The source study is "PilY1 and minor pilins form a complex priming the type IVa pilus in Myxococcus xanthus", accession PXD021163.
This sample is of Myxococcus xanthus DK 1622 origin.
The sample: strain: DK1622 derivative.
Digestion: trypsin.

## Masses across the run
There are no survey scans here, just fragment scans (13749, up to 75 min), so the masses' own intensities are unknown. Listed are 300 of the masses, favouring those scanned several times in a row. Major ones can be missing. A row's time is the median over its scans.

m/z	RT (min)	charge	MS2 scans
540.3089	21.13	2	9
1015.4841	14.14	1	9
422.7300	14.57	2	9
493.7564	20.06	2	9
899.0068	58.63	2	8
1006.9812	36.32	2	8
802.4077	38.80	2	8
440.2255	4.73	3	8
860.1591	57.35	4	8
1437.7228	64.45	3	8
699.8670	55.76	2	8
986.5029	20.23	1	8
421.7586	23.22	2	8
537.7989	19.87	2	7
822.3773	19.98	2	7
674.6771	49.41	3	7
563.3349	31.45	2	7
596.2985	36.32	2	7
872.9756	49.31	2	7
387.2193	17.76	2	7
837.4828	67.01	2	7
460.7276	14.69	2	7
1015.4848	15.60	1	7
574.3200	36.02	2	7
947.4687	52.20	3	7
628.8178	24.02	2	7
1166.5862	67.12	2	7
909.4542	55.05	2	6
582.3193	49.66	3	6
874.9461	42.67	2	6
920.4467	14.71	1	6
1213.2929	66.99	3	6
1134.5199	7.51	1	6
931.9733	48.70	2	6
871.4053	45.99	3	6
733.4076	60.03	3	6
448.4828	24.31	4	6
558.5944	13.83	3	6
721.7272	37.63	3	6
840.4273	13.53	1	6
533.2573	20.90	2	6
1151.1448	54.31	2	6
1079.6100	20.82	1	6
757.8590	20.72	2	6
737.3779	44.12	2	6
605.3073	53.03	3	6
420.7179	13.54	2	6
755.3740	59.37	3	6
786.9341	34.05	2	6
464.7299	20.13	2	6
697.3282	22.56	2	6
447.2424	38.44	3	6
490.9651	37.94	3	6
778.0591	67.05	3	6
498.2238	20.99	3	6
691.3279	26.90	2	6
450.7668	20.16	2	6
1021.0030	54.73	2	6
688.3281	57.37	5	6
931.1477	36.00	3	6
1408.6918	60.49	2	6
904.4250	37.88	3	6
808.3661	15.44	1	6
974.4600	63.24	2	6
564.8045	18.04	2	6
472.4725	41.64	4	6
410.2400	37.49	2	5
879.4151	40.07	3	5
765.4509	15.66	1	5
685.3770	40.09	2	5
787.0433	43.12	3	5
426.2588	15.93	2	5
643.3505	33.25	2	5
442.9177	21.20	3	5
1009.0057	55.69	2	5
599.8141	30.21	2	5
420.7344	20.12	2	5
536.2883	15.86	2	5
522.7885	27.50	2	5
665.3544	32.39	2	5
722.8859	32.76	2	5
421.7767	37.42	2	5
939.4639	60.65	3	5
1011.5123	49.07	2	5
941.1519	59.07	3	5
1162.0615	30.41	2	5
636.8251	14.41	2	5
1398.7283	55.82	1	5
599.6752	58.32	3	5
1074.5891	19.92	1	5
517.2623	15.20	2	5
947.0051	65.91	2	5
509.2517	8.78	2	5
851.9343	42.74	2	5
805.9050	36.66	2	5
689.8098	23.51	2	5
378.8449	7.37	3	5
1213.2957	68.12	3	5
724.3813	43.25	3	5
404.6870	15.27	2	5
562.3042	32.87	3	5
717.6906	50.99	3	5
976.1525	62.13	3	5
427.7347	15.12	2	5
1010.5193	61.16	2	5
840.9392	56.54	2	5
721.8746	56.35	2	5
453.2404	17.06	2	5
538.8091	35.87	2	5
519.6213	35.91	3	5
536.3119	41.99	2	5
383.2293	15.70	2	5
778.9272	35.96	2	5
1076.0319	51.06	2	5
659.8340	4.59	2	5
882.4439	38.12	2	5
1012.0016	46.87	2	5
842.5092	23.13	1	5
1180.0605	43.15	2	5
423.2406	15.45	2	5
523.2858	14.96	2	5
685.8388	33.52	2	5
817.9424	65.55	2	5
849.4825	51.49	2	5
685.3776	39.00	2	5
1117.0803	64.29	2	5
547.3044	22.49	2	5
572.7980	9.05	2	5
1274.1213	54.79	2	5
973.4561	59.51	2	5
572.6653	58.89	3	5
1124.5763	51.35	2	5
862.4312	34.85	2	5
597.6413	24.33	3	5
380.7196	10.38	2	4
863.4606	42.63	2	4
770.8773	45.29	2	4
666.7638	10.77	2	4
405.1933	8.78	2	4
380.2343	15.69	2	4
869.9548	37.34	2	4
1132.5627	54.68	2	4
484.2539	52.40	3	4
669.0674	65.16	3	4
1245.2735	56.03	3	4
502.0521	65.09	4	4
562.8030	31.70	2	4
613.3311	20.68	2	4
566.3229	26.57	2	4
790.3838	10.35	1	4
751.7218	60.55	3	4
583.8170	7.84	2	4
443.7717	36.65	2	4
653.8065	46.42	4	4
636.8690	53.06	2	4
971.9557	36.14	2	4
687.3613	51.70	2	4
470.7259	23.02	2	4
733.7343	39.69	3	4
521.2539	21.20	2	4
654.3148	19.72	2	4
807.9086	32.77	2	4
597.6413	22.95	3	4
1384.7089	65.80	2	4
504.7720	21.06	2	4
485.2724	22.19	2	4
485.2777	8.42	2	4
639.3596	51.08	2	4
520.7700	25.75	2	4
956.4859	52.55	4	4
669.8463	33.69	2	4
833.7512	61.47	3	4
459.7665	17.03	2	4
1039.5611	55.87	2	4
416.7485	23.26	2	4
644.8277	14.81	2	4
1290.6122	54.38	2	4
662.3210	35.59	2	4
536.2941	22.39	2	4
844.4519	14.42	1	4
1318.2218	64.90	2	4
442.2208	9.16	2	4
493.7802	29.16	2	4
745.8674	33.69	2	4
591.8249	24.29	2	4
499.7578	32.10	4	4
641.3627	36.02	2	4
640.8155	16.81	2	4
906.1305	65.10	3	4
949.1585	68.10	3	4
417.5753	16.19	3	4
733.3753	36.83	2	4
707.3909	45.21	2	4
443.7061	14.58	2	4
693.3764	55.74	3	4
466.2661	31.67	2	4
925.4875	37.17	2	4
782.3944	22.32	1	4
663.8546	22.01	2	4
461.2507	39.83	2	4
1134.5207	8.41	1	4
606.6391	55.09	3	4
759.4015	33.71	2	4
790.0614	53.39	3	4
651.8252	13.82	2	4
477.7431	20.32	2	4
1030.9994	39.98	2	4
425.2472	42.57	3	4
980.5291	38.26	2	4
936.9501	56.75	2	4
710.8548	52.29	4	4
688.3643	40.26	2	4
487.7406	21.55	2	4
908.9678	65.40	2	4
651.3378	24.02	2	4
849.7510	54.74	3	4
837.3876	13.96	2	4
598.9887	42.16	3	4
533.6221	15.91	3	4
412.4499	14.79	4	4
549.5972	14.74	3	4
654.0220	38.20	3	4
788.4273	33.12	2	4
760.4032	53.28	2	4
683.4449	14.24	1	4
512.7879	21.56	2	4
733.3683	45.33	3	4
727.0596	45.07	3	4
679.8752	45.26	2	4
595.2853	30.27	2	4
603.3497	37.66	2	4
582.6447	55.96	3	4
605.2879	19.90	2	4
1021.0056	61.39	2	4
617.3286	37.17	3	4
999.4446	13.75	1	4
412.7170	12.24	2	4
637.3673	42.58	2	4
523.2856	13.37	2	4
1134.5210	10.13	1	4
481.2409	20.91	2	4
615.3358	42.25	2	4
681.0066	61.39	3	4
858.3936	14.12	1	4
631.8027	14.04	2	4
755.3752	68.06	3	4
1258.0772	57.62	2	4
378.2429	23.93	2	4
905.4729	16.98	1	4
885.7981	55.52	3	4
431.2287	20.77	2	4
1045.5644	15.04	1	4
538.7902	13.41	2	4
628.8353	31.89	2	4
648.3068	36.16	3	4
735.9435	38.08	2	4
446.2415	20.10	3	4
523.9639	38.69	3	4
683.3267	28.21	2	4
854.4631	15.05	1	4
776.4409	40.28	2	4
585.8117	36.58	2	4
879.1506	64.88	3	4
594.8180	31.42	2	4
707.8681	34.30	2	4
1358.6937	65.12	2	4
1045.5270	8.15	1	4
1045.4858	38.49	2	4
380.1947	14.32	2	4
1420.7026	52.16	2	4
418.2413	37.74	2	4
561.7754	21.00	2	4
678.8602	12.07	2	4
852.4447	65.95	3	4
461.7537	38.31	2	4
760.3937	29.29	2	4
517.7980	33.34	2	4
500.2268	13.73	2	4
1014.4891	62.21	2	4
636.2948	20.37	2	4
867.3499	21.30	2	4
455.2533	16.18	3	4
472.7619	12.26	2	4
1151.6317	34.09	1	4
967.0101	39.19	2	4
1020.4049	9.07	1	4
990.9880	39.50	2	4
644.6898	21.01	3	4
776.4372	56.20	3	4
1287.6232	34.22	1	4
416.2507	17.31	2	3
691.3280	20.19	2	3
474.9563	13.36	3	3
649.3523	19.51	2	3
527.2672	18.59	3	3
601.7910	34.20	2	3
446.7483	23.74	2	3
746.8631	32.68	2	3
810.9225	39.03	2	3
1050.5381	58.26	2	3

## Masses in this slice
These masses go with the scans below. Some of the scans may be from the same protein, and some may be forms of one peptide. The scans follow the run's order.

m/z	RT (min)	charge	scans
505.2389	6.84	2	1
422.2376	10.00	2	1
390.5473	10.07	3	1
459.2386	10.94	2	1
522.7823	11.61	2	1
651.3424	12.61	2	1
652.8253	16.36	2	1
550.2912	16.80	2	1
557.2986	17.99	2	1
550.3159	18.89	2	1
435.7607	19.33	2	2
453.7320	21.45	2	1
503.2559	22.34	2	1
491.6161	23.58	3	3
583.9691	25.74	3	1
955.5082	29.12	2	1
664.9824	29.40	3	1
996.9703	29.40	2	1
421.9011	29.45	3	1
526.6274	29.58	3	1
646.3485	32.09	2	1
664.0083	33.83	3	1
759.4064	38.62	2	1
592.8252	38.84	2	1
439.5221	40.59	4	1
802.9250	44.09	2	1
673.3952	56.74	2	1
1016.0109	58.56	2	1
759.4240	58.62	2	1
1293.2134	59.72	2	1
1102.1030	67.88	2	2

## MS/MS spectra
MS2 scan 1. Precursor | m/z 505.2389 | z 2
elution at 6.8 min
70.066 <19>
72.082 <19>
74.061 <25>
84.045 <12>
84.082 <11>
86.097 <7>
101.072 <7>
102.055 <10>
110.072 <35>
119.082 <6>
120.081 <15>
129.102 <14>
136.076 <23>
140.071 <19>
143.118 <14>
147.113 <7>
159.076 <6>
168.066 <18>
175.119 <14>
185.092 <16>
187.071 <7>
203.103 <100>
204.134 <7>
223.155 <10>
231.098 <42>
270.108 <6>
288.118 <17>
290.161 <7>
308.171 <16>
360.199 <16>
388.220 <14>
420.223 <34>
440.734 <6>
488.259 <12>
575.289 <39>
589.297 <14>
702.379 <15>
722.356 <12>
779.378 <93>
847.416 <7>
Peak assignments: [(175.119, "y1 +R"), (360.199, "y3 +GQ"), (488.259, "y4 +Q"), (575.289, "y5 +S"), (722.356, "y6 +F"), (779.378, "y7 +G"), (231.098, "b2 +TE"), (288.118, "b3 +G"), (270.108, "b3-H2O"), (74.061, "a1"), (203.103, "a2"), (159.076, "int(EG-CO)"), (187.071, "int(EG)"), (84.045, "imm. E-H2O"), (101.072, "imm. Q"), (102.055, "imm. E"), (120.081, "imm. F")]
ID: TEGFSQGQR (99%)
From: Sodium ABC tranporter ATP-binding protein NatA (natA, Q1CXC9)

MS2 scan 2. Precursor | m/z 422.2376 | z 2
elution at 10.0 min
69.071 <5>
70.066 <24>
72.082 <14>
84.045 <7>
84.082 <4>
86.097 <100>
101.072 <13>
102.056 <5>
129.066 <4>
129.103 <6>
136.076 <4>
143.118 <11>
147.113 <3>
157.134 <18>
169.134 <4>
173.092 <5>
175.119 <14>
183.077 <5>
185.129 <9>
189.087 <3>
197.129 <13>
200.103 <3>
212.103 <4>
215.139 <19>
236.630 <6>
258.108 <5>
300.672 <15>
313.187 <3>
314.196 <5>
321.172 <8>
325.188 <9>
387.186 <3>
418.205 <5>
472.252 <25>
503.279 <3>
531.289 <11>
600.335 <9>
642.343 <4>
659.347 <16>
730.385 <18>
Peak assignments: [(175.119, "y1 +R"), (418.205, "y3 +NE"), (531.289, "y4 +L"), (659.347, "y5 +Q"), (730.385, "y6 +A"), (185.129, "b2 +IA"), (313.187, "b3 +Q"), (321.172, "y5-H2O++"), (157.134, "a2"), (200.103, "int(AQ)"), (84.045, "imm. E-H2O"), (86.097, "imm. L/I"), (101.072, "imm. Q"), (102.056, "imm. E")]
ID: IAQLNER (99%)
From: Methyl-accepting chemotaxis protein (MXAN_0878, Q1DDY4)

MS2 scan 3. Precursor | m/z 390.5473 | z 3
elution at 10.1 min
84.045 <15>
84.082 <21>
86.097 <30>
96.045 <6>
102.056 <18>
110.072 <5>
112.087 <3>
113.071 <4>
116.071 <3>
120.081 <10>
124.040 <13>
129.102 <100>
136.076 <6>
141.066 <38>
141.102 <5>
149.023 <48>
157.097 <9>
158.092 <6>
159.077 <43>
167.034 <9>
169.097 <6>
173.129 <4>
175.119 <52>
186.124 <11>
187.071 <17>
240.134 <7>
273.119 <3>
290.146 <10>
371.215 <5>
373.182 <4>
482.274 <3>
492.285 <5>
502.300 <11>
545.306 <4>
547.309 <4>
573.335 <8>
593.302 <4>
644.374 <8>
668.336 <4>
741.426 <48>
Peak assignments: [(175.119, "y1 +R"), (290.146, "y2 +D"), (502.300, "y4 +LV"), (573.335, "y5 +A"), (644.374, "y6 +A"), (741.426, "y7 +P"), (371.215, "y7++"), (492.285, "y10++ +GGK"), (187.071, "b2 +GE"), (668.336, "b8"), (158.092, "y1-NH3"), (273.119, "y2-NH3"), (159.077, "a2"), (141.102, "int(PA-CO)"), (169.097, "int(PA)"), (186.124, "int(GK)"), (240.134, "int(PAA)"), (84.045, "imm. E-H2O"), (84.082, "imm. K-NH3"), (86.097, "imm. L/I"), (102.056, "imm. E"), (112.087, "imm. R-NH3")]
ID: GEGGKPAALVDR (99%)
From: Iron-sulfur cluster-binding protein, Rieske family (MXAN_0981, Q1DDN1)

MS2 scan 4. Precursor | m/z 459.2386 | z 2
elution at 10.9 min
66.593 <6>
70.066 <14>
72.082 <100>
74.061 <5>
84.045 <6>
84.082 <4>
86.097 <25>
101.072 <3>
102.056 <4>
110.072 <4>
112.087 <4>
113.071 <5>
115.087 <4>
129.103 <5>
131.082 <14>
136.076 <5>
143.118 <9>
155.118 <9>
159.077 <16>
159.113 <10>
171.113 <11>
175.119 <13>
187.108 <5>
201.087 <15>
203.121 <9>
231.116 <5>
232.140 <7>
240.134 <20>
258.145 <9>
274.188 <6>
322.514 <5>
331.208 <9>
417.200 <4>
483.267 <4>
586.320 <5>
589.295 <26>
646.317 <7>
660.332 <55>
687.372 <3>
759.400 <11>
Peak assignments: [(175.119, "y1 +R"), (232.140, "y2 +G"), (331.208, "y3 +V"), (589.295, "y5 +EE"), (660.332, "y6 +A"), (759.400, "y7 +V"), (159.077, "b2 +AS"), (258.145, "b3 +V"), (240.134, "b3-H2O"), (131.082, "a2"), (143.118, "int(VA-CO)"), (159.113, "int(SV-CO)"), (171.113, "int(VA)"), (187.108, "int(SV)"), (201.087, "int(AE)"), (72.082, "imm. V"), (84.045, "imm. E-H2O"), (102.056, "imm. E"), (112.087, "imm. R-NH3")]
ID: ASVAEEVGR (99%)
From: Methyl-accepting chemotaxis protein (MXAN_0878, Q1DDY4)

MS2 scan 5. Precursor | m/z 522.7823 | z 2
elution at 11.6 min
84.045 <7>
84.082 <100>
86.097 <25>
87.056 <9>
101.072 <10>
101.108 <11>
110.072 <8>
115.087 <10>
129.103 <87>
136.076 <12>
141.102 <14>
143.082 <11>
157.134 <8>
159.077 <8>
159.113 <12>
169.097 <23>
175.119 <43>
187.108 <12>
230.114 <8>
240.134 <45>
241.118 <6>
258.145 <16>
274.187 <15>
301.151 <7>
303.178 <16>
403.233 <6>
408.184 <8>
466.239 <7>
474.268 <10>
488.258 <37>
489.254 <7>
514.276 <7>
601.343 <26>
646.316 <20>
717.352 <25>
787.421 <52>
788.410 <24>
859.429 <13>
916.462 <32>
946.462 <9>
Peak assignments: [(175.119, "y1 +R"), (488.258, "y5"), (601.343, "y6 +I"), (787.421, "y7 +W"), (916.462, "y8 +E"), (258.145, "b2 +KE"), (240.134, "b2-H2O"), (241.118, "b2-NH3"), (101.108, "a1"), (514.276, "precursor-NH3++"), (84.045, "imm. E-H2O"), (84.082, "imm. K-NH3"), (86.097, "imm. L/I"), (87.056, "imm. N")]
ID: KEWIGNAAR (99%)
From: acyl-CoA oxidase (MXAN_6432, Q1CYG7)

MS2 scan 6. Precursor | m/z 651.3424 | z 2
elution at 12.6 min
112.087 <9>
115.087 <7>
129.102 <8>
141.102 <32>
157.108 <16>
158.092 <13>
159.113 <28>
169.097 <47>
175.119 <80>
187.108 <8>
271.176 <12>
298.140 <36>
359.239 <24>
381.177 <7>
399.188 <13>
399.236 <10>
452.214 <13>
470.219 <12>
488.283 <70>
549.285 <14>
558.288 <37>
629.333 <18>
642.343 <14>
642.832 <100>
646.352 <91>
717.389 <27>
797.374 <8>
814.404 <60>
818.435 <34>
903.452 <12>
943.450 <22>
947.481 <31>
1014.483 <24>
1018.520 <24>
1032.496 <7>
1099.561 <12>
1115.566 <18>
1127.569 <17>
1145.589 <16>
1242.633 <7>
Peak assignments: [(175.119, "y1 +R"), (359.239, "y3 +AL"), (488.283, "y4 +E"), (903.452, "y8"), (1032.496, "y9 +E"), (1145.589, "y10 +L"), (399.236, "b3 +RLE"), (814.404, "b7"), (943.450, "b8 +E"), (1014.483, "b9 +A"), (1127.569, "b10 +L"), (157.108, "y1-H2O"), (158.092, "y1-NH3"), (271.176, "y2-NH3"), (797.374, "b7-NH3"), (399.188, "b7-NH3++"), (642.343, "precursor-H2O++"), (642.832, "precursor-NH3++"), (112.087, "imm. R-NH3")]
ID: RLETQADEALR (99%)
From: Phosphate transport regulator (MXAN_2281, Q1DA21)

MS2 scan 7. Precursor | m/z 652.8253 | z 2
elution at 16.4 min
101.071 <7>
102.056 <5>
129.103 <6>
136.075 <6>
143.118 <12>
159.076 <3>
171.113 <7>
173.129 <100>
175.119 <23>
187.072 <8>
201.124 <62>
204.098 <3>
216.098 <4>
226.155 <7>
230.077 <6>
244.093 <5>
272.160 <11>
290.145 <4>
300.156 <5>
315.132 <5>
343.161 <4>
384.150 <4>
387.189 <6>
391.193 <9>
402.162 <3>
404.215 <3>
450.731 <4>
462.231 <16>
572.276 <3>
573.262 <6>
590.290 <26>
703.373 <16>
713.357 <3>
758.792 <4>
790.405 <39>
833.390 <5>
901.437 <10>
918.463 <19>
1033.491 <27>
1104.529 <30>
Peak assignments: [(175.119, "y1 +R"), (290.145, "y2 +D"), (391.193, "y3 +T"), (462.231, "y4 +A"), (590.290, "y5 +Q"), (703.373, "y6 +I"), (790.405, "y7 +S"), (918.463, "y8 +Q"), (1033.491, "y9 +D"), (1104.529, "y10 +A"), (201.124, "b2 +SL"), (272.160, "b3 +A"), (387.189, "b4 +D"), (572.276, "y5-H2O"), (573.262, "y5-NH3"), (901.437, "y8-NH3"), (450.731, "y8-H2O++"), (173.129, "a2"), (159.076, "int(AD-CO)"), (187.072, "int(AD)"), (216.098, "int(QS)"), (244.093, "int(DQ)"), (300.156, "int(LAD)"), (315.132, "int(ADQ)"), (402.162, "int(ADQS)"), (101.071, "imm. Q")]
ID: SLADQSIQATDR (99%)
From: Methyl-accepting chemotaxis protein (MXAN_0878, Q1DDY4)

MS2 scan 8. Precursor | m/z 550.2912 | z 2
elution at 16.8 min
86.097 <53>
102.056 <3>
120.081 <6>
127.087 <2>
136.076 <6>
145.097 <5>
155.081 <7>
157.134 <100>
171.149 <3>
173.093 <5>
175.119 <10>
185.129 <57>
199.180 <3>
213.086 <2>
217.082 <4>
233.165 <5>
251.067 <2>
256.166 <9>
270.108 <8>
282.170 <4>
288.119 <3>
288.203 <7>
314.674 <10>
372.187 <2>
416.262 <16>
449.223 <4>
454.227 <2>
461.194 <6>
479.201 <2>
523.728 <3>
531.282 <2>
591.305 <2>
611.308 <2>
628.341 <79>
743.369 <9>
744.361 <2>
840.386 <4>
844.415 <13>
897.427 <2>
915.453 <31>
Peak assignments: [(175.119, "y1 +R"), (416.262, "y3 +LQ"), (628.341, "y5 +PD"), (314.674, "y5++"), (743.369, "y6 +D"), (372.187, "y6++"), (844.415, "y7 +T"), (915.453, "y8 +A"), (185.129, "b2 +AI"), (256.166, "b3 +A"), (449.223, "y8-H2O++"), (454.227, "b5-H2O"), (157.134, "a2"), (145.097, "int(AT-CO)"), (155.081, "int(AT-H2O)"), (173.093, "int(AT)"), (213.086, "int(DP)"), (217.082, "int(TD)"), (270.108, "int(ATD-H2O)"), (288.119, "int(ATD)"), (86.097, "imm. L/I")]
ID: AIATDPDLQR (99%)
From: ABC transporter, permease protein (MXAN_2429, Q1D9M4)

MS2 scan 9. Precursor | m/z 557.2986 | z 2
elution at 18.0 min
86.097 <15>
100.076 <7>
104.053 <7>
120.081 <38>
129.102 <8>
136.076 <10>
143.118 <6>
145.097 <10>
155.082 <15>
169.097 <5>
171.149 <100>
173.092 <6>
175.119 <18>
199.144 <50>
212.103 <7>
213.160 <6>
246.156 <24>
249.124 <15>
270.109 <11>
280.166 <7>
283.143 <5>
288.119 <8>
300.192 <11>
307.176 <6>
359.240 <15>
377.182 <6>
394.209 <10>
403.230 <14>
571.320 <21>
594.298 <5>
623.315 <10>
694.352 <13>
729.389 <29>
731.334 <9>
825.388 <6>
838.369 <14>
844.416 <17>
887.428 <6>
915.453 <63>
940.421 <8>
Peak assignments: [(175.119, "y1 +R"), (359.240, "y3 +AL"), (571.320, "y5 +PD"), (729.389, "y7 +GT"), (844.416, "y8 +D"), (915.453, "y9 +A"), (199.144, "b2 +VV"), (171.149, "a2"), (86.097, "imm. L/I")]
ID: VVADGTPDALR (99%)
From: Sodium ABC tranporter ATP-binding protein NatA (natA, Q1CXC9)

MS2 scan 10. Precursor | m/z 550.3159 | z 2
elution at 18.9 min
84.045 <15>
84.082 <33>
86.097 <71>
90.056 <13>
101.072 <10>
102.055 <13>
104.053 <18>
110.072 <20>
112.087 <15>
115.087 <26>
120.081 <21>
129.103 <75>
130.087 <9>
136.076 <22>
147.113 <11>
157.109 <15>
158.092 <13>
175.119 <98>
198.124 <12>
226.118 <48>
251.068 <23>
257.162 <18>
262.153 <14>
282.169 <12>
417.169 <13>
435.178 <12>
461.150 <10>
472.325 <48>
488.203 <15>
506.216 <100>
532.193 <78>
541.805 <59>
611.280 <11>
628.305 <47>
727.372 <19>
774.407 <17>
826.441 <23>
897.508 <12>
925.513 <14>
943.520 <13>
Peak assignments: [(175.119, "y1 +R"), (472.325, "y4 +VVV"), (943.520, "y8"), (628.305, "b5"), (727.372, "b6 +V"), (826.441, "b7 +V"), (925.513, "b8 +V"), (157.109, "y1-H2O"), (158.092, "y1-NH3"), (257.162, "y2-NH3"), (611.280, "b5-NH3"), (541.805, "precursor-NH3++"), (84.045, "imm. E-H2O"), (86.097, "imm. L/I"), (102.055, "imm. E"), (112.087, "imm. R-NH3")]
ID: RNEIDVVVR (99%)
From: Iron-sulfur cluster-binding protein, Rieske family (MXAN_0981, Q1DDN1)

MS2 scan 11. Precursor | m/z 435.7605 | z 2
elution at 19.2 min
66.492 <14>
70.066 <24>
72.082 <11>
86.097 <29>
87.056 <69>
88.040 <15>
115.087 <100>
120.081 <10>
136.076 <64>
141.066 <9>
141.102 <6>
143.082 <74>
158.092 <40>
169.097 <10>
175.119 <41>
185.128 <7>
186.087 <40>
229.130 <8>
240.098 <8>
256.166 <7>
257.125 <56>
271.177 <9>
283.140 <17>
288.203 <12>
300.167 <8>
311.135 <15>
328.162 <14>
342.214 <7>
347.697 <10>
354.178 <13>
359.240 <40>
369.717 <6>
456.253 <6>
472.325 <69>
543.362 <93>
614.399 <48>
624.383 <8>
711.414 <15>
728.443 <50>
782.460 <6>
Peak assignments: [(175.119, "y1 +R"), (288.203, "y2 +L"), (359.240, "y3 +A"), (472.325, "y4 +L"), (543.362, "y5 +A"), (614.399, "y6 +A"), (728.443, "y7 +N"), (143.082, "b2 +AA"), (257.125, "b3 +N"), (328.162, "b4 +A"), (158.092, "y1-NH3"), (271.177, "y2-NH3"), (342.214, "y3-NH3"), (711.414, "y7-NH3"), (782.460, "y8-NH3"), (240.098, "b3-NH3"), (311.135, "b4-NH3"), (115.087, "a2"), (229.130, "a3"), (300.167, "a4"), (185.128, "int(AL)"), (186.087, "int(AN)"), (256.166, "int(AAL)"), (86.097, "imm. L/I"), (87.056, "imm. N")]
ID: AANAALALR (99%)
From: Late embryogenesis abundant-like protein (MXAN_6829, Q1CXC7)

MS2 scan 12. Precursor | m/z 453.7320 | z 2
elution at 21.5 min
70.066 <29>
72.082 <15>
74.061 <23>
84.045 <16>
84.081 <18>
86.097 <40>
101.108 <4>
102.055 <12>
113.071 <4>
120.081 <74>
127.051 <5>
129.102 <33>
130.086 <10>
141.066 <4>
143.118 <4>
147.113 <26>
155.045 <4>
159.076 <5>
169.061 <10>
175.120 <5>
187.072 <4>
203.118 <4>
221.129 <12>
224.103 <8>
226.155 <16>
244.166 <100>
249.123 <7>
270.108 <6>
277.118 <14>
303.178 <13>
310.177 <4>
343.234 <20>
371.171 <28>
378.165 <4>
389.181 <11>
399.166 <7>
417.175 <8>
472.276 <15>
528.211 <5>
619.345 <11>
Peak assignments: [(147.113, "y1 +K"), (244.166, "y2 +P"), (343.234, "y3 +V"), (472.276, "y4 +E"), (619.345, "y5 +F"), (310.177, "y5++"), (187.072, "b2 +EG"), (129.102, "y1-H2O"), (130.086, "y1-NH3"), (226.155, "y2-H2O"), (169.061, "b2-H2O"), (270.108, "b3-H2O"), (417.175, "b4-H2O"), (102.055, "a1"), (159.076, "a2"), (221.129, "int(TF-CO)"), (249.123, "int(TF)"), (277.118, "int(FE)"), (378.165, "int(TFE)"), (70.066, "imm. P"), (72.082, "imm. V"), (74.061, "imm. T"), (84.045, "imm. E-H2O"), (84.081, "imm. K-NH3"), (101.108, "imm. K"), (120.081, "imm. F")]
ID: EGTFEVPK (99%)
From: Late embryogenesis abundant-like protein (MXAN_6829, Q1CXC7)

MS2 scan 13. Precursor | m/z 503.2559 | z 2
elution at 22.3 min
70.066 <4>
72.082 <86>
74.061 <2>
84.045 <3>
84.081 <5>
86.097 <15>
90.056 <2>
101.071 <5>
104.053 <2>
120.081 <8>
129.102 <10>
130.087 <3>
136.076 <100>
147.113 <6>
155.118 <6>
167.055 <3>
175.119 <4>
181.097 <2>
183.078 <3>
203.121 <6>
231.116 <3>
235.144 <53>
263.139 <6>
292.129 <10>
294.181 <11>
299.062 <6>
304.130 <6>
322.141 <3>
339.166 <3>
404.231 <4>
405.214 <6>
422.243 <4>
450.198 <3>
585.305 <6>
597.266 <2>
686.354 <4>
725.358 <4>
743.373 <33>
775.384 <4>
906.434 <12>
Peak assignments: [(147.113, "y1 +K"), (294.181, "y2 +F"), (422.243, "y3 +Q"), (585.305, "y4 +Y"), (686.354, "y5 +T"), (743.373, "y6 +G"), (906.434, "y7 +Y"), (263.139, "b2 +VY"), (129.102, "y1-H2O"), (130.087, "y1-NH3"), (404.231, "y3-H2O"), (405.214, "y3-NH3"), (725.358, "y6-H2O"), (235.144, "a2"), (292.129, "int(YQ)"), (304.130, "int(YGT-H2O)"), (322.141, "int(YGT)"), (450.198, "int(GTYQ)"), (72.082, "imm. V"), (74.061, "imm. T"), (84.045, "imm. Q-NH3"), (84.081, "imm. K-NH3"), (101.071, "imm. Q"), (120.081, "imm. F"), (136.076, "imm. Y")]
ID: VYGTYQFK (99%)
From: ABC transporter, permease protein (MXAN_2429, Q1D9M4)

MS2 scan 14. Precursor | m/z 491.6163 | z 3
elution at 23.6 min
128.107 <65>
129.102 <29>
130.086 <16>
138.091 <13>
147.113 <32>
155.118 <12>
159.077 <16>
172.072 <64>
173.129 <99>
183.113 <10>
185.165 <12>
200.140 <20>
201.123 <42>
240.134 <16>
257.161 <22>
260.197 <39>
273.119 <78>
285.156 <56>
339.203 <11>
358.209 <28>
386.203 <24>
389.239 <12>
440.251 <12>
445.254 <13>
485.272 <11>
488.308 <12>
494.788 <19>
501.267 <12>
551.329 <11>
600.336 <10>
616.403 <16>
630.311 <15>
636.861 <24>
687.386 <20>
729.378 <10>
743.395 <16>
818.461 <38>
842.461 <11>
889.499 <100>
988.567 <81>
Peak assignments: [(147.113, "y1 +K"), (260.197, "y2 +L"), (389.239, "y3 +E"), (488.308, "y4 +V"), (616.403, "y5 +K"), (818.461, "y7 +SD"), (889.499, "y8 +A"), (445.254, "y8++"), (988.567, "y9 +V"), (494.788, "y9++"), (551.329, "y10++ +I"), (636.861, "y12++ +GN"), (687.386, "y13++ +T"), (201.123, "b2 +VT"), (485.272, "b5 +GNI"), (129.102, "y1-H2O"), (130.086, "y1-NH3"), (183.113, "b2-H2O"), (240.134, "b3-H2O"), (173.129, "a2"), (159.077, "int(TG)"), (172.072, "int(GN)"), (273.119, "int(TGN)"), (285.156, "int(GNI)"), (386.203, "int(TGNI)")]
ID: VTGNIVASDKVELK (99%)
From: Bactofilin BacO (bacO, Q1D3H1)

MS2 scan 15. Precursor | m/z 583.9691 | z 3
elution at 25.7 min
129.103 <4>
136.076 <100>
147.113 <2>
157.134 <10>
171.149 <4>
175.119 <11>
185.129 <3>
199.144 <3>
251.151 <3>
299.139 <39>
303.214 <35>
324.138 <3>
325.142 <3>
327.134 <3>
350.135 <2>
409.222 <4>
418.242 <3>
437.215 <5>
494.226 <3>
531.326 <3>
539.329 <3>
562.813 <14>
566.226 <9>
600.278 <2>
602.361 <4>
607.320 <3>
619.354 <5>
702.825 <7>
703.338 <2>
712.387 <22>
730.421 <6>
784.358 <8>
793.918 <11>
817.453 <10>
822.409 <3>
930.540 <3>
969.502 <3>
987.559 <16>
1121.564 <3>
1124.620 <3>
Peak assignments: [(175.119, "y1 +R"), (303.214, "y2 +K"), (418.242, "y3 +D"), (531.326, "y4 +L"), (602.361, "y5 +A"), (730.421, "y7 +GA"), (817.453, "y8 +S"), (930.540, "y9 +L"), (987.559, "y10 +G"), (1124.620, "y11 +H"), (562.813, "y11++"), (619.354, "y12++ +L"), (712.387, "y14++ +GE"), (793.918, "y15++ +Y"), (327.134, "b2 +YY"), (299.139, "a2"), (157.134, "int(AL-CO)"), (185.129, "int(AL)"), (251.151, "int(LH)"), (350.135, "int(YGE)"), (437.215, "int(GELH)"), (136.076, "imm. Y")]
ID: YYGELHGLSGAALDKR (99%)
From: Sodium ABC tranporter ATP-binding protein NatA (natA, Q1CXC9)

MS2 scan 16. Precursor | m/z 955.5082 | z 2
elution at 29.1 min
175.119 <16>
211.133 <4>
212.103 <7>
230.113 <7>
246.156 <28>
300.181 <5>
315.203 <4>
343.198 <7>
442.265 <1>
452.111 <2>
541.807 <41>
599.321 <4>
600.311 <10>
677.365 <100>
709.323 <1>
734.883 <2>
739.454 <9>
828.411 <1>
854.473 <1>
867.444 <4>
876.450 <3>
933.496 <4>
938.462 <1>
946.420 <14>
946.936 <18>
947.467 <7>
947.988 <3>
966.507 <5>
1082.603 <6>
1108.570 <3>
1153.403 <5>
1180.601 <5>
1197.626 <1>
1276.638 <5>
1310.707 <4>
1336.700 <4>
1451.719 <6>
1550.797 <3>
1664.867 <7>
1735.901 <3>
Peak assignments: [(175.119, "y1 +R"), (246.156, "y2 +A"), (600.311, "y5 +PQE"), (1082.603, "y9"), (541.807, "y9++"), (1197.626, "y10 +D"), (599.321, "y10++"), (677.365, "y12++ +GV"), (734.883, "y13++ +D"), (230.113, "b3 +GTA"), (343.198, "b4 +L"), (442.265, "b5 +V"), (828.411, "b9"), (1310.707, "b13"), (1664.867, "b16 +PQE"), (1735.901, "b17 +A"), (867.444, "y7-NH3"), (966.507, "y8-NH3"), (1180.601, "y10-NH3"), (1336.700, "y12-NH3"), (1451.719, "y13-NH3"), (1550.797, "y14-NH3"), (212.103, "b3-H2O"), (315.203, "a4")]
ID: GTALVDGVDVVQRPQEAR (99%)
From: Sodium ABC tranporter ATP-binding protein NatA (natA, Q1CXC9)

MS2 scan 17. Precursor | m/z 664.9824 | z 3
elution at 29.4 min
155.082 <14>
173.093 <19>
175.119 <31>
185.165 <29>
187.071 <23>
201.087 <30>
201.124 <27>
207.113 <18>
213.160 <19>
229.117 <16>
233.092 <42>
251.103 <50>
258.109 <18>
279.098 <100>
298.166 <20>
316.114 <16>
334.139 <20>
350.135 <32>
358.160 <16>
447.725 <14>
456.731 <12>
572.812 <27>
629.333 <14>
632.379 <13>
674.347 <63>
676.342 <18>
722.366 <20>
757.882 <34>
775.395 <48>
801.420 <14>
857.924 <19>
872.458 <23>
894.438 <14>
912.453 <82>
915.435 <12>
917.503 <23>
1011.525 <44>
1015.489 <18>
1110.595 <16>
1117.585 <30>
Peak assignments: [(175.119, "y1 +R"), (674.347, "y6"), (775.395, "y7 +T"), (912.453, "y8 +H"), (456.731, "y8++"), (1011.525, "y9 +V"), (1110.595, "y10 +V"), (629.333, "y11++ +F"), (722.366, "y13++ +GE"), (757.882, "y14++ +A"), (857.924, "y16++ +AE"), (915.435, "y17++ +D"), (279.098, "b2 +YD"), (350.135, "b3 +A"), (894.438, "y8-H2O"), (447.725, "y8-H2O++"), (251.103, "a2"), (155.082, "int(TA-H2O)"), (173.093, "int(TA)"), (187.071, "int(DA)"), (201.087, "int(AE)"), (258.109, "int(EAG)"), (316.114, "int(DAE)"), (334.139, "int(GEF)")]
ID: YDAEAGEFVVHTPTETAR (99%)
From: acyl-CoA oxidase (MXAN_6432, Q1CYG7)

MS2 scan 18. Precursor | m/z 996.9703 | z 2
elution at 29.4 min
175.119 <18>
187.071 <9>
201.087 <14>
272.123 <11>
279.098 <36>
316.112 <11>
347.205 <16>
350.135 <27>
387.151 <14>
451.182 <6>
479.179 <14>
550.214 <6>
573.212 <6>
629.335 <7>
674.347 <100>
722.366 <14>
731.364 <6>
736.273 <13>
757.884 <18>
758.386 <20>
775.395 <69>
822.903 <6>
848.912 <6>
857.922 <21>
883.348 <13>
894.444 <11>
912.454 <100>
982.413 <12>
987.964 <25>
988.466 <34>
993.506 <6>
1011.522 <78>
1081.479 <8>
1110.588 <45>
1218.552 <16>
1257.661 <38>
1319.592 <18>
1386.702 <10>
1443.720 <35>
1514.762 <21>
The same neutral mass as scan 17, in a different charge state and at about the same time. Recurring here: scan 17's y7, y8, y9, y10, y11++, y13++, y14++ and y16++.
Peak assignments: [(175.119, "y1 +R"), (347.205, "y3 +TA"), (674.347, "y6 +PTE"), (775.395, "y7 +T"), (912.454, "y8 +H"), (1011.522, "y9 +V"), (1110.588, "y10 +V"), (1257.661, "y11 +F"), (629.335, "y11++"), (1386.702, "y12 +E"), (1443.720, "y13 +G"), (722.366, "y13++"), (1514.762, "y14 +A"), (757.884, "y14++"), (857.922, "y16++ +AE"), (279.098, "b2 +YD"), (350.135, "b3 +A"), (479.179, "b4 +E"), (550.214, "b5 +A"), (736.273, "b7 +GE"), (883.348, "b8 +F"), (982.413, "b9 +V"), (1081.479, "b10 +V"), (1218.552, "b11 +H"), (1319.592, "b12 +T"), (894.444, "y8-H2O"), (993.506, "y9-H2O"), (848.912, "y16-H2O++"), (451.182, "a4"), (987.964, "precursor-H2O++"), (187.071, "int(DA)"), (201.087, "int(AE)"), (272.123, "int(AEA)"), (316.112, "int(DAE)"), (387.151, "int(DAEA)"), (758.386, "y14++ 13C"), (988.466, "precursor-H2O++ 13C")]
ID: YDAEAGEFVVHTPTETAR (99%)
From: acyl-CoA oxidase (MXAN_6432, Q1CYG7)

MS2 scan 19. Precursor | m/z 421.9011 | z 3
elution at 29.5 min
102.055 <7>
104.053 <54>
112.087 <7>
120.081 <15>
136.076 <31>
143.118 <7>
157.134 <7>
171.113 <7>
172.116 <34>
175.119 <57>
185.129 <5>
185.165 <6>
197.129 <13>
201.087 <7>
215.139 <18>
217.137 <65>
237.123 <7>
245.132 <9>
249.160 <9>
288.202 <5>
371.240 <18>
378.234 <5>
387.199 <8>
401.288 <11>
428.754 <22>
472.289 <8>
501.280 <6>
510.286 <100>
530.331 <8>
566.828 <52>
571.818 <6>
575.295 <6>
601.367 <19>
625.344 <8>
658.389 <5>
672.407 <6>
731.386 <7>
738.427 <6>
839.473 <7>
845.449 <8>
Peak assignments: [(175.119, "y1 +R"), (387.199, "y3 +PD"), (378.234, "y6++ +LVR"), (428.754, "y7++ +T"), (510.286, "y8++ +Y"), (566.828, "y9++ +L"), (245.132, "b2 +ML"), (625.344, "y5-NH3"), (738.427, "y6-NH3"), (839.473, "y7-NH3"), (501.280, "y8-H2O++"), (217.137, "a2"), (197.129, "int(TL-H2O)"), (215.139, "int(TL)"), (104.053, "imm. M"), (112.087, "imm. R-NH3"), (136.076, "imm. Y")]
ID: MLYTLVRPDR (99%)
From: Sodium ABC tranporter ATP-binding protein NatA (natA, Q1CXC9)

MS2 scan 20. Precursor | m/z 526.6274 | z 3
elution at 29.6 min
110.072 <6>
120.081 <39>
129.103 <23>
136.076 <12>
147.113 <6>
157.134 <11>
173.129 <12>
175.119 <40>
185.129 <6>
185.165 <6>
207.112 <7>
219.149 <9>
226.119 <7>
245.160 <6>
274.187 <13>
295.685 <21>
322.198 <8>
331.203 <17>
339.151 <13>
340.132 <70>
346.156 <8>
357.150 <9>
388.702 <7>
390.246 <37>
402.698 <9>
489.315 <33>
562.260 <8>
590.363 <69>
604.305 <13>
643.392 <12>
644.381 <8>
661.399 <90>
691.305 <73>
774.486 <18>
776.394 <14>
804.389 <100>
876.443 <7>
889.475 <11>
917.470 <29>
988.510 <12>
Peak assignments: [(175.119, "y1 +R"), (390.246, "y3 +SK"), (489.315, "y4 +V"), (245.160, "y4++"), (590.363, "y5 +T"), (295.685, "y5++"), (661.399, "y6 +A"), (331.203, "y6++"), (774.486, "y7 +L"), (562.260, "b4"), (691.305, "b5 +E"), (346.156, "b5++"), (804.389, "b6 +L"), (402.698, "b6++"), (917.470, "b7 +L"), (988.510, "b8 +A"), (643.392, "y6-H2O"), (322.198, "y6-H2O++"), (776.394, "a6"), (889.475, "a7"), (157.134, "int(LA-CO)"), (185.129, "int(LA)"), (120.081, "imm. F")]
ID: FREEELLATVSKR (99%)
From: acyl-CoA oxidase (MXAN_6432, Q1CYG7)

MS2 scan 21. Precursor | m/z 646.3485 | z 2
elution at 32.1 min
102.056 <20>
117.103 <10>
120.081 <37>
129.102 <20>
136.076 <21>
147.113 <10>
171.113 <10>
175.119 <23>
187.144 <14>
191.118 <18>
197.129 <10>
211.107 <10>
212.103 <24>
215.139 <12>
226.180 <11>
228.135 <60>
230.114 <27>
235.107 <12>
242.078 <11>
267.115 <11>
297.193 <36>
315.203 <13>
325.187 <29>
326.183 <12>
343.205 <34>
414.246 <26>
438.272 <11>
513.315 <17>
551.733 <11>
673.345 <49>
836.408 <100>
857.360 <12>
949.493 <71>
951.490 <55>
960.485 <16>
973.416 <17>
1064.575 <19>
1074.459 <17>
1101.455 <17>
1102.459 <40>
Peak assignments: [(175.119, "y1 +R"), (343.205, "y3 +PA"), (414.246, "y4 +A"), (513.315, "y5 +V"), (673.345, "y6 +C[+57.0215]"), (836.408, "y7 +Y"), (230.114, "b3 +AGT"), (326.183, "y3-NH3"), (212.103, "b3-H2O"), (325.187, "b4-H2O"), (438.272, "b5-H2O"), (171.113, "int(VA)"), (187.144, "int(TI-CO)"), (197.129, "int(TI-H2O)"), (215.139, "int(TI)"), (136.076, "imm. Y")]
ID: AGTILYC[+57.0215]VAPAR (99%)
From: Uncharacterized protein (MXAN_5697, Q1D0I8)

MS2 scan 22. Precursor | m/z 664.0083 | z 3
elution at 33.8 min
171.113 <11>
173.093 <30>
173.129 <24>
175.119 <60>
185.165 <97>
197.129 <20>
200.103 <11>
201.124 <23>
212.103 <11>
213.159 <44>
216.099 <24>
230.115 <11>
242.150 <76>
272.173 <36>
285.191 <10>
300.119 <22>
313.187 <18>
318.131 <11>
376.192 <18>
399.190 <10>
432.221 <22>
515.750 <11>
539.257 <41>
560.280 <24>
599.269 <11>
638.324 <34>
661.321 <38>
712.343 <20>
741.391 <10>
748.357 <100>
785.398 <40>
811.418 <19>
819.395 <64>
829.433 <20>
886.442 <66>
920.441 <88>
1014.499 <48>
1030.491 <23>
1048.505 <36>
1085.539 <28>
Peak assignments: [(175.119, "y1 +R"), (432.221, "y3 +QE"), (560.280, "y4 +Q"), (661.321, "y5 +T"), (748.357, "y6 +S"), (819.395, "y7 +A"), (920.441, "y8 +T"), (1048.505, "y9 +Q"), (213.159, "b2 +VL"), (829.433, "b8"), (1030.491, "y9-H2O"), (515.750, "y9-H2O++"), (811.418, "b8-H2O"), (185.165, "a2"), (171.113, "int(VA)"), (173.093, "int(TA)"), (173.129, "int(LS-CO)"), (201.124, "int(LS)"), (212.103, "int(QT-H2O)"), (230.115, "int(QT)"), (242.150, "int(LQ)"), (300.119, "int(SET-H2O)"), (318.131, "int(SET)")]
ID: VLSETVAELQTASTQQER (99%)
From: Methyl-accepting chemotaxis protein (MXAN_0878, Q1DDY4)

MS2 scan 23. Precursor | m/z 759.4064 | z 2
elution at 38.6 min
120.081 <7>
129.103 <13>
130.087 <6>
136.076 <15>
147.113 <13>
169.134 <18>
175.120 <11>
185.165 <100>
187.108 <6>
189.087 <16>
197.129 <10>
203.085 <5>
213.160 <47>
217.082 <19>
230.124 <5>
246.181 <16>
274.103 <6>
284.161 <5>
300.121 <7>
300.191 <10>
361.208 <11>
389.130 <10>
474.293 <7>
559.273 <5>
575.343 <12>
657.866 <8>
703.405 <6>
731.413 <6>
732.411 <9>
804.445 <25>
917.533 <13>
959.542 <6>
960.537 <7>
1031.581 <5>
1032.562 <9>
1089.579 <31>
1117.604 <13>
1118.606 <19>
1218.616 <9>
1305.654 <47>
Peak assignments: [(147.113, "y1 +K"), (246.181, "y2 +V"), (361.208, "y3 +D"), (474.293, "y4 +L"), (575.343, "y5 +T"), (703.405, "y6 +Q"), (804.445, "y7 +T"), (917.533, "y8 +L"), (1032.562, "y9 +D"), (1089.579, "y10 +G"), (1218.616, "y11 +E"), (1305.654, "y12 +S"), (213.160, "b2 +LV"), (300.191, "b3 +S"), (129.103, "y1-H2O"), (130.087, "y1-NH3"), (185.165, "a2"), (187.108, "int(VS)"), (189.087, "int(SE-CO)"), (217.082, "int(SE)"), (274.103, "int(SEG)"), (389.130, "int(SEGD)")]
ID: LVSEGDLTQTLDVK (99%)
From: Methyl-accepting chemotaxis protein (MXAN_0878, Q1DDY4)

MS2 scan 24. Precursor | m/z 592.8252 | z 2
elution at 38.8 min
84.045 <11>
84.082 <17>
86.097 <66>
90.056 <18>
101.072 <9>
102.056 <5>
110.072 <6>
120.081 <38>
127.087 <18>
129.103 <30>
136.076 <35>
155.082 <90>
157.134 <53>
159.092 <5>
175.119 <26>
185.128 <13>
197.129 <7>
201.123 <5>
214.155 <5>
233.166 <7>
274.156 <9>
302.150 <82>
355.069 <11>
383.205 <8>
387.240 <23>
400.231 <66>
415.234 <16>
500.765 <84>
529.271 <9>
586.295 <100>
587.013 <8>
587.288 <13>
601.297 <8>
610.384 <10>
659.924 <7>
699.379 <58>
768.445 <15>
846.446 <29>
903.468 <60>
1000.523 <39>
Peak assignments: [(175.119, "y1 +R"), (400.231, "y4 +PGA"), (529.271, "y5 +E"), (586.295, "y6 +G"), (699.379, "y7 +L"), (846.446, "y8 +F"), (903.468, "y9 +G"), (1000.523, "y10 +P"), (500.765, "y10++"), (185.128, "b2 +AI"), (383.205, "y4-NH3"), (157.134, "a2"), (127.087, "int(PG-CO)"), (155.082, "int(PG)"), (302.150, "int(PGF)"), (415.234, "int(IPGF)"), (601.297, "int(PGFLGE)"), (84.045, "imm. E-H2O"), (86.097, "imm. L/I"), (102.056, "imm. E"), (120.081, "imm. F")]
ID: AIPGFLGEPGAR (99%)
From: Iron-sulfur cluster-binding protein, Rieske family (MXAN_0981, Q1DDN1)

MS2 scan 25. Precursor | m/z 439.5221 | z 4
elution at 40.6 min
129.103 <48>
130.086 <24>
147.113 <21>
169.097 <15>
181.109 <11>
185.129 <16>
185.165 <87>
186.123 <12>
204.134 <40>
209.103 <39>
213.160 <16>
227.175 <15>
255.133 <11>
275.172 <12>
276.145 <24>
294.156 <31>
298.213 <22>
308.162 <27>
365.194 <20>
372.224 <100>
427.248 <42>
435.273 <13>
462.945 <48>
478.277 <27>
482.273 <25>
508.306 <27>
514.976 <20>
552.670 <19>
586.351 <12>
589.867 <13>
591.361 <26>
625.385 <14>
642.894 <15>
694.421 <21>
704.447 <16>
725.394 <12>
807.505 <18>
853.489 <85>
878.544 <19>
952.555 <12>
Peak assignments: [(147.113, "y1 +K"), (204.134, "y2 +G"), (275.172, "y3 +A"), (372.224, "y4 +P"), (853.489, "y8"), (427.248, "y8++"), (952.555, "y9 +V"), (589.867, "y11++ +LL"), (625.385, "y12++ +A"), (462.945, "y13+++ +H"), (514.976, "y15+++ +GV"), (552.670, "y16+++ +L"), (213.160, "b2 +VL"), (129.103, "y1-H2O"), (130.086, "y1-NH3"), (186.123, "y2-H2O"), (185.165, "a2"), (169.097, "int(PA)"), (181.109, "int(HA-CO)"), (185.129, "int(AL)"), (209.103, "int(HA)"), (227.175, "int(LL)"), (294.156, "int(GVH)"), (298.213, "int(ALL)"), (365.194, "int(GVHA)"), (435.273, "int(HALL)"), (482.273, "int(PLRD)")]
ID: VLGVHALLVPLRDPAGK (99%)
From: acyl-CoA oxidase (MXAN_6432, Q1CYG7)

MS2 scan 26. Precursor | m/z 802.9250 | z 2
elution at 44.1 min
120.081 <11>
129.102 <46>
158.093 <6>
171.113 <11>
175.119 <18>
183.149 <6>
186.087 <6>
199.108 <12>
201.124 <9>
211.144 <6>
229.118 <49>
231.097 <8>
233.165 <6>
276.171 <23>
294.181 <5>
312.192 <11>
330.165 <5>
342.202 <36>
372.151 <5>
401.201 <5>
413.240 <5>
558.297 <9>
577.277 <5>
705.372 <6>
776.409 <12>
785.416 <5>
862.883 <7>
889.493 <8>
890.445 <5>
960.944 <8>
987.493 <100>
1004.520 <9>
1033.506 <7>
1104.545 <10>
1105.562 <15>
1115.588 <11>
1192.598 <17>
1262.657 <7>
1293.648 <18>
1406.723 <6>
Peak assignments: [(175.119, "y1 +R"), (705.372, "y6"), (776.409, "y7 +A"), (889.493, "y8 +I"), (1004.520, "y9 +D"), (1105.562, "y10 +T"), (1192.598, "y11 +S"), (1293.648, "y12 +T"), (1406.723, "y13 +L"), (199.108, "b2 +TP"), (312.192, "b3 +L"), (413.240, "b4 +T"), (987.493, "b10"), (158.093, "y1-NH3"), (294.181, "b3-H2O"), (171.113, "a2"), (183.149, "int(PL-CO)"), (201.124, "int(DI-CO)"), (211.144, "int(PL)"), (229.118, "int(DI)"), (330.165, "int(TDI)"), (401.201, "int(TDIA)")]
ID: TPLTSTDIASMALQR (90%)
From: Uncharacterized protein (MXAN_5697, Q1D0I8)

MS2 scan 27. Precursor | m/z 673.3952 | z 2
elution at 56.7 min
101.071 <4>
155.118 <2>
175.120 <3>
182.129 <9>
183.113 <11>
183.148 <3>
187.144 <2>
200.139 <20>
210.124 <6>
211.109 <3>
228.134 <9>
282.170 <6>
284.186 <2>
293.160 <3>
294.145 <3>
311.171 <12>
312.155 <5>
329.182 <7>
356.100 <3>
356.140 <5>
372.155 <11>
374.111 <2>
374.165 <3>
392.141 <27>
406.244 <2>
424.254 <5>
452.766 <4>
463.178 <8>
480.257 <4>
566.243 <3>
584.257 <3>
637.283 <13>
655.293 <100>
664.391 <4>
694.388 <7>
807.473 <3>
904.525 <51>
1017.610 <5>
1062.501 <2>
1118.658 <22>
Peak assignments: [(175.120, "y1 +R"), (480.257, "y4 +SFA"), (694.388, "y6 +TI"), (807.473, "y7 +L"), (904.525, "y8 +P"), (452.766, "y8++"), (1017.610, "y9 +L"), (1118.658, "y10 +T"), (228.134, "b2 +QV"), (329.182, "b3 +T"), (210.124, "b2-H2O"), (211.109, "b2-NH3"), (311.171, "b3-H2O"), (312.155, "b3-NH3"), (424.254, "b4-H2O"), (101.071, "a1"), (200.139, "a2"), (664.391, "precursor-H2O++")]
ID: QVTLPLTISFAR (99%)
From: Late embryogenesis abundant-like protein (MXAN_6829, Q1CXC7)

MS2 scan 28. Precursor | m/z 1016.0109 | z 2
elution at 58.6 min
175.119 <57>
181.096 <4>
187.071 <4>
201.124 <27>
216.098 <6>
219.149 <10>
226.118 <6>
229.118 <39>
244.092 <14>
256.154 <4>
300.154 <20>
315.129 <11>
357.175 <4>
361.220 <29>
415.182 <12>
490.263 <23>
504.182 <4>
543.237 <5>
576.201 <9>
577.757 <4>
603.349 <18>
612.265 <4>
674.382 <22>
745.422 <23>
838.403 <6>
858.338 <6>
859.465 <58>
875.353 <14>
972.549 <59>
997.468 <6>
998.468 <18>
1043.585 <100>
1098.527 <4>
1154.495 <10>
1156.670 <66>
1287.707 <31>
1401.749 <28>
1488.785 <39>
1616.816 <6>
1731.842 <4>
Peak assignments: [(175.119, "y1 +R"), (361.220, "y3 +SV"), (490.263, "y4 +E"), (603.349, "y5 +I"), (674.382, "y6 +A"), (745.422, "y7 +A"), (859.465, "y8 +N"), (972.549, "y9 +L"), (1043.585, "y10 +A"), (1156.670, "y11 +L"), (1287.707, "y12 +M"), (1401.749, "y13 +N"), (1488.785, "y14 +S"), (229.118, "b2 +DL"), (300.154, "b3 +A"), (415.182, "b4 +D"), (543.237, "b5 +Q"), (875.353, "b8 +SNM"), (612.265, "b6-H2O"), (858.338, "b8-NH3"), (201.124, "a2"), (187.071, "int(AD)"), (216.098, "int(QS)"), (244.092, "int(DQ)"), (315.129, "int(ADQ)")]
ID: DLADQSNMLALNAAIESVR (99%)
From: Methyl-accepting chemotaxis protein (MXAN_0878, Q1DDY4)

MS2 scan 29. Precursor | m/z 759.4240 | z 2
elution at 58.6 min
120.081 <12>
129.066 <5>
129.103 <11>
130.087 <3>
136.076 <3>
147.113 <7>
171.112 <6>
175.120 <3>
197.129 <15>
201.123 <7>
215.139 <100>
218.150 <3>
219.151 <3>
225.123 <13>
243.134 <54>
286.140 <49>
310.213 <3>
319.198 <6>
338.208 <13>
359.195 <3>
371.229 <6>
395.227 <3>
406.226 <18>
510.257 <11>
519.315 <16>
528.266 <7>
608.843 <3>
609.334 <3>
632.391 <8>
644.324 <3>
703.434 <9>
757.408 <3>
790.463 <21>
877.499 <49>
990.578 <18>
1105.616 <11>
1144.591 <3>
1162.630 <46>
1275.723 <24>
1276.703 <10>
Peak assignments: [(147.113, "y1 +K"), (218.150, "y2 +A"), (319.198, "y3 +T"), (406.226, "y4 +S"), (519.315, "y5 +L"), (632.391, "y6 +I"), (703.434, "y7 +A"), (790.463, "y8 +S"), (877.499, "y9 +S"), (990.578, "y10 +L"), (1105.616, "y11 +D"), (1162.630, "y12 +G"), (1275.723, "y13 +L"), (243.134, "b2 +EI"), (528.266, "b5 +LGD"), (129.103, "y1-H2O"), (130.087, "y1-NH3"), (201.123, "y2-NH3"), (225.123, "b2-H2O"), (338.208, "b3-H2O"), (395.227, "b4-H2O"), (510.257, "b5-H2O"), (215.139, "a2"), (171.112, "int(LG)"), (286.140, "int(LGD)"), (359.195, "int(LSSA)")]
ID: EILGDLSSAILSTAK (99%)
From: Methyl-accepting chemotaxis protein (MXAN_0878, Q1DDY4)

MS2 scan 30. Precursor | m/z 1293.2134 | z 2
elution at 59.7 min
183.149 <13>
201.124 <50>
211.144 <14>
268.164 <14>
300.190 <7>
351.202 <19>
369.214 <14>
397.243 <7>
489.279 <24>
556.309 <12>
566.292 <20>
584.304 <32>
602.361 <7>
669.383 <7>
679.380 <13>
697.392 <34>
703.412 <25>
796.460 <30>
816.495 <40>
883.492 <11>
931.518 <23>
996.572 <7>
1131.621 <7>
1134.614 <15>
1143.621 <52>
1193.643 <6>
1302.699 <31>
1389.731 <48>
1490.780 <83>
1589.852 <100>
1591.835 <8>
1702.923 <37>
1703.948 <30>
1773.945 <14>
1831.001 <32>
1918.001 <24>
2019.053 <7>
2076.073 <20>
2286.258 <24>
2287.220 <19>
Peak assignments: [(489.279, "y4"), (602.361, "y5 +L"), (703.412, "y6 +T"), (816.495, "y7 +L"), (931.518, "y8 +D"), (1131.621, "y10 +TV"), (1302.699, "y12 +GN"), (1389.731, "y13 +S"), (1490.780, "y14 +T"), (1589.852, "y15 +V"), (1702.923, "y16 +I"), (1773.945, "y17 +A"), (1831.001, "y18 +G"), (1918.001, "y19 +S"), (2019.053, "y20 +T"), (2076.073, "y21 +G"), (2286.258, "y23 +PL"), (1143.621, "y23++"), (201.124, "b2 +TV"), (300.190, "b3 +V"), (397.243, "b4 +P"), (883.492, "b10"), (996.572, "b11 +I"), (1134.614, "y23-H2O++"), (183.149, "int(PL-CO)"), (211.144, "int(PL)"), (268.164, "int(PLG)"), (369.214, "int(PLGT)")]
ID: TVVPLGTSGAIVTSGNTVDLTLSNLR (99%)
From: ABC transporter, permease protein (MXAN_2429, Q1D9M4)

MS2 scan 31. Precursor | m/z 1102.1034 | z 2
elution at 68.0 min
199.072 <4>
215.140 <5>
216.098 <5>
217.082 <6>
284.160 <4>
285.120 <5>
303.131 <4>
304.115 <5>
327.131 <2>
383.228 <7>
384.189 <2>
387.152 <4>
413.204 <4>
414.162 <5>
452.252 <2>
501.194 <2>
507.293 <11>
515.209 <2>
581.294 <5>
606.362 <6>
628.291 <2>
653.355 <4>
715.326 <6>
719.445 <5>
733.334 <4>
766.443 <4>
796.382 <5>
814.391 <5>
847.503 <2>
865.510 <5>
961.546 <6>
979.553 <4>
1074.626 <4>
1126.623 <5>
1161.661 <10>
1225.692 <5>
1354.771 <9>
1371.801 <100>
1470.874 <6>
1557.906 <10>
Peak assignments: [(507.293, "y4"), (606.362, "y5 +V"), (719.445, "y6 +L"), (847.503, "y7 +Q"), (961.546, "y8 +N"), (1074.626, "y9 +L"), (1161.661, "y10 +S"), (1371.801, "y12 +PL"), (1470.874, "y13 +V"), (1557.906, "y14 +S"), (215.140, "b2 +LT"), (733.334, "b7"), (1354.771, "y12-NH3"), (284.160, "b3-H2O"), (413.204, "b4-H2O"), (628.291, "b6-H2O"), (715.326, "b7-H2O"), (814.391, "b8-H2O"), (199.072, "int(SE-H2O)"), (216.098, "int(SQ)"), (217.082, "int(SE)"), (285.120, "int(SQS-H2O)"), (303.131, "int(SQS)"), (304.115, "int(SES)")]
ID: LTSESQSVPLSLNQLVNFVK (99%)
From: Late embryogenesis abundant-like protein (MXAN_6829, Q1CXC7)

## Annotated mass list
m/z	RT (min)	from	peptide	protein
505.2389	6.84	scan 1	TEGFSQGQR	natA
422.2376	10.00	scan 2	IAQLNER	Methyl-accepting chemotaxis protein (Q1DDY4)
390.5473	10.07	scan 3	GEGGKPAALVDR	Iron-sulfur cluster-binding protein, Rieske family (Q1DDN1)
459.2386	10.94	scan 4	ASVAEEVGR	Methyl-accepting chemotaxis protein (Q1DDY4)
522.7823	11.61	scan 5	KEWIGNAAR	acyl-CoA oxidase (Q1CYG7)
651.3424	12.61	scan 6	RLETQADEALR	Phosphate transport regulator (Q1DA21)
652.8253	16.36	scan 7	SLADQSIQATDR	Methyl-accepting chemotaxis protein (Q1DDY4)
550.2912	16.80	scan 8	AIATDPDLQR	ABC transporter, permease protein (Q1D9M4)
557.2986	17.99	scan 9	VVADGTPDALR	natA
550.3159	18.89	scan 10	RNEIDVVVR	Iron-sulfur cluster-binding protein, Rieske family (Q1DDN1)
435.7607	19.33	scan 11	AANAALALR	Late embryogenesis abundant-like protein (Q1CXC7)
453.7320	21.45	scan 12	EGTFEVPK	Late embryogenesis abundant-like protein (Q1CXC7)
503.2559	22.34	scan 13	VYGTYQFK	ABC transporter, permease protein (Q1D9M4)
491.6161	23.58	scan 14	VTGNIVASDKVELK	bacO
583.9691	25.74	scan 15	YYGELHGLSGAALDKR	natA
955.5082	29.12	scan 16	GTALVDGVDVVQRPQEAR	natA
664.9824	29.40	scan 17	YDAEAGEFVVHTPTETAR	acyl-CoA oxidase (Q1CYG7)
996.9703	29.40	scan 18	YDAEAGEFVVHTPTETAR	acyl-CoA oxidase (Q1CYG7)
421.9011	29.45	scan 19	MLYTLVRPDR	natA
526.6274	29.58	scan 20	FREEELLATVSKR	acyl-CoA oxidase (Q1CYG7)
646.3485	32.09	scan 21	AGTILYC[+57.0215]VAPAR	Uncharacterized protein (Q1D0I8)
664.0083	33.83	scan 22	VLSETVAELQTASTQQER	Methyl-accepting chemotaxis protein (Q1DDY4)
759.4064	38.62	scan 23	LVSEGDLTQTLDVK	Methyl-accepting chemotaxis protein (Q1DDY4)
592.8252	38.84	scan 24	AIPGFLGEPGAR	Iron-sulfur cluster-binding protein, Rieske family (Q1DDN1)
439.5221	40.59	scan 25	VLGVHALLVPLRDPAGK	acyl-CoA oxidase (Q1CYG7)
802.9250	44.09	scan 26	TPLTSTDIASMALQR	Uncharacterized protein (Q1D0I8)
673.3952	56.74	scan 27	QVTLPLTISFAR	Late embryogenesis abundant-like protein (Q1CXC7)
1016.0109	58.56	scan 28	DLADQSNMLALNAAIESVR	Methyl-accepting chemotaxis protein (Q1DDY4)
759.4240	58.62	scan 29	EILGDLSSAILSTAK	Methyl-accepting chemotaxis protein (Q1DDY4)
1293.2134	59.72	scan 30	TVVPLGTSGAIVTSGNTVDLTLSNLR	ABC transporter, permease protein (Q1D9M4)
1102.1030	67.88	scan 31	LTSESQSVPLSLNQLVNFVK	Late embryogenesis abundant-like protein (Q1CXC7)

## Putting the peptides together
- Scans 1, 9, 15, 16 and 19: 5 peptides of Sodium ABC tranporter ATP-binding protein NatA (natA, Q1CXC9). These scans cover residues 47-74, 98-113, 131-139 and 211-221 of its 245 residues.
- Scans 2, 4, 7, 22, 23, 28 and 29: 7 peptides of Methyl-accepting chemotaxis protein (MXAN_0878, Q1DDY4). These scans cover residues 316-329, 362-379, 416-424, 451-457, 470-488, 505-516 and 519-533 of its 631 residues.
- Scans 3, 10 and 24: 3 peptides of Iron-sulfur cluster-binding protein, Rieske family (MXAN_0981, Q1DDN1). These scans cover residues 54-65, 100-111 and 192-200 of its 363 residues.
- Scans 5, 17, 18, 20 and 25: 4 peptides of acyl-CoA oxidase (MXAN_6432, Q1CYG7). These scans cover residues 191-217, 234-250 and 521-533 of its 660 residues.
- Scans 8, 13 and 30: 3 peptides of ABC transporter, permease protein (MXAN_2429, Q1D9M4). These scans cover residues 105-130, 290-299 and 397-404 of its 702 residues.
- Scans 11, 12, 27 and 31: 4 peptides of Late embryogenesis abundant-like protein (MXAN_6829, Q1CXC7). These scans cover residues 128-135, 204-224 and 237-256 of its 256 residues.
- Scans 21 and 26: 2 peptides of Uncharacterized protein (MXAN_5697, Q1D0I8). These scans cover residues 101-115 and 178-189 of its 259 residues.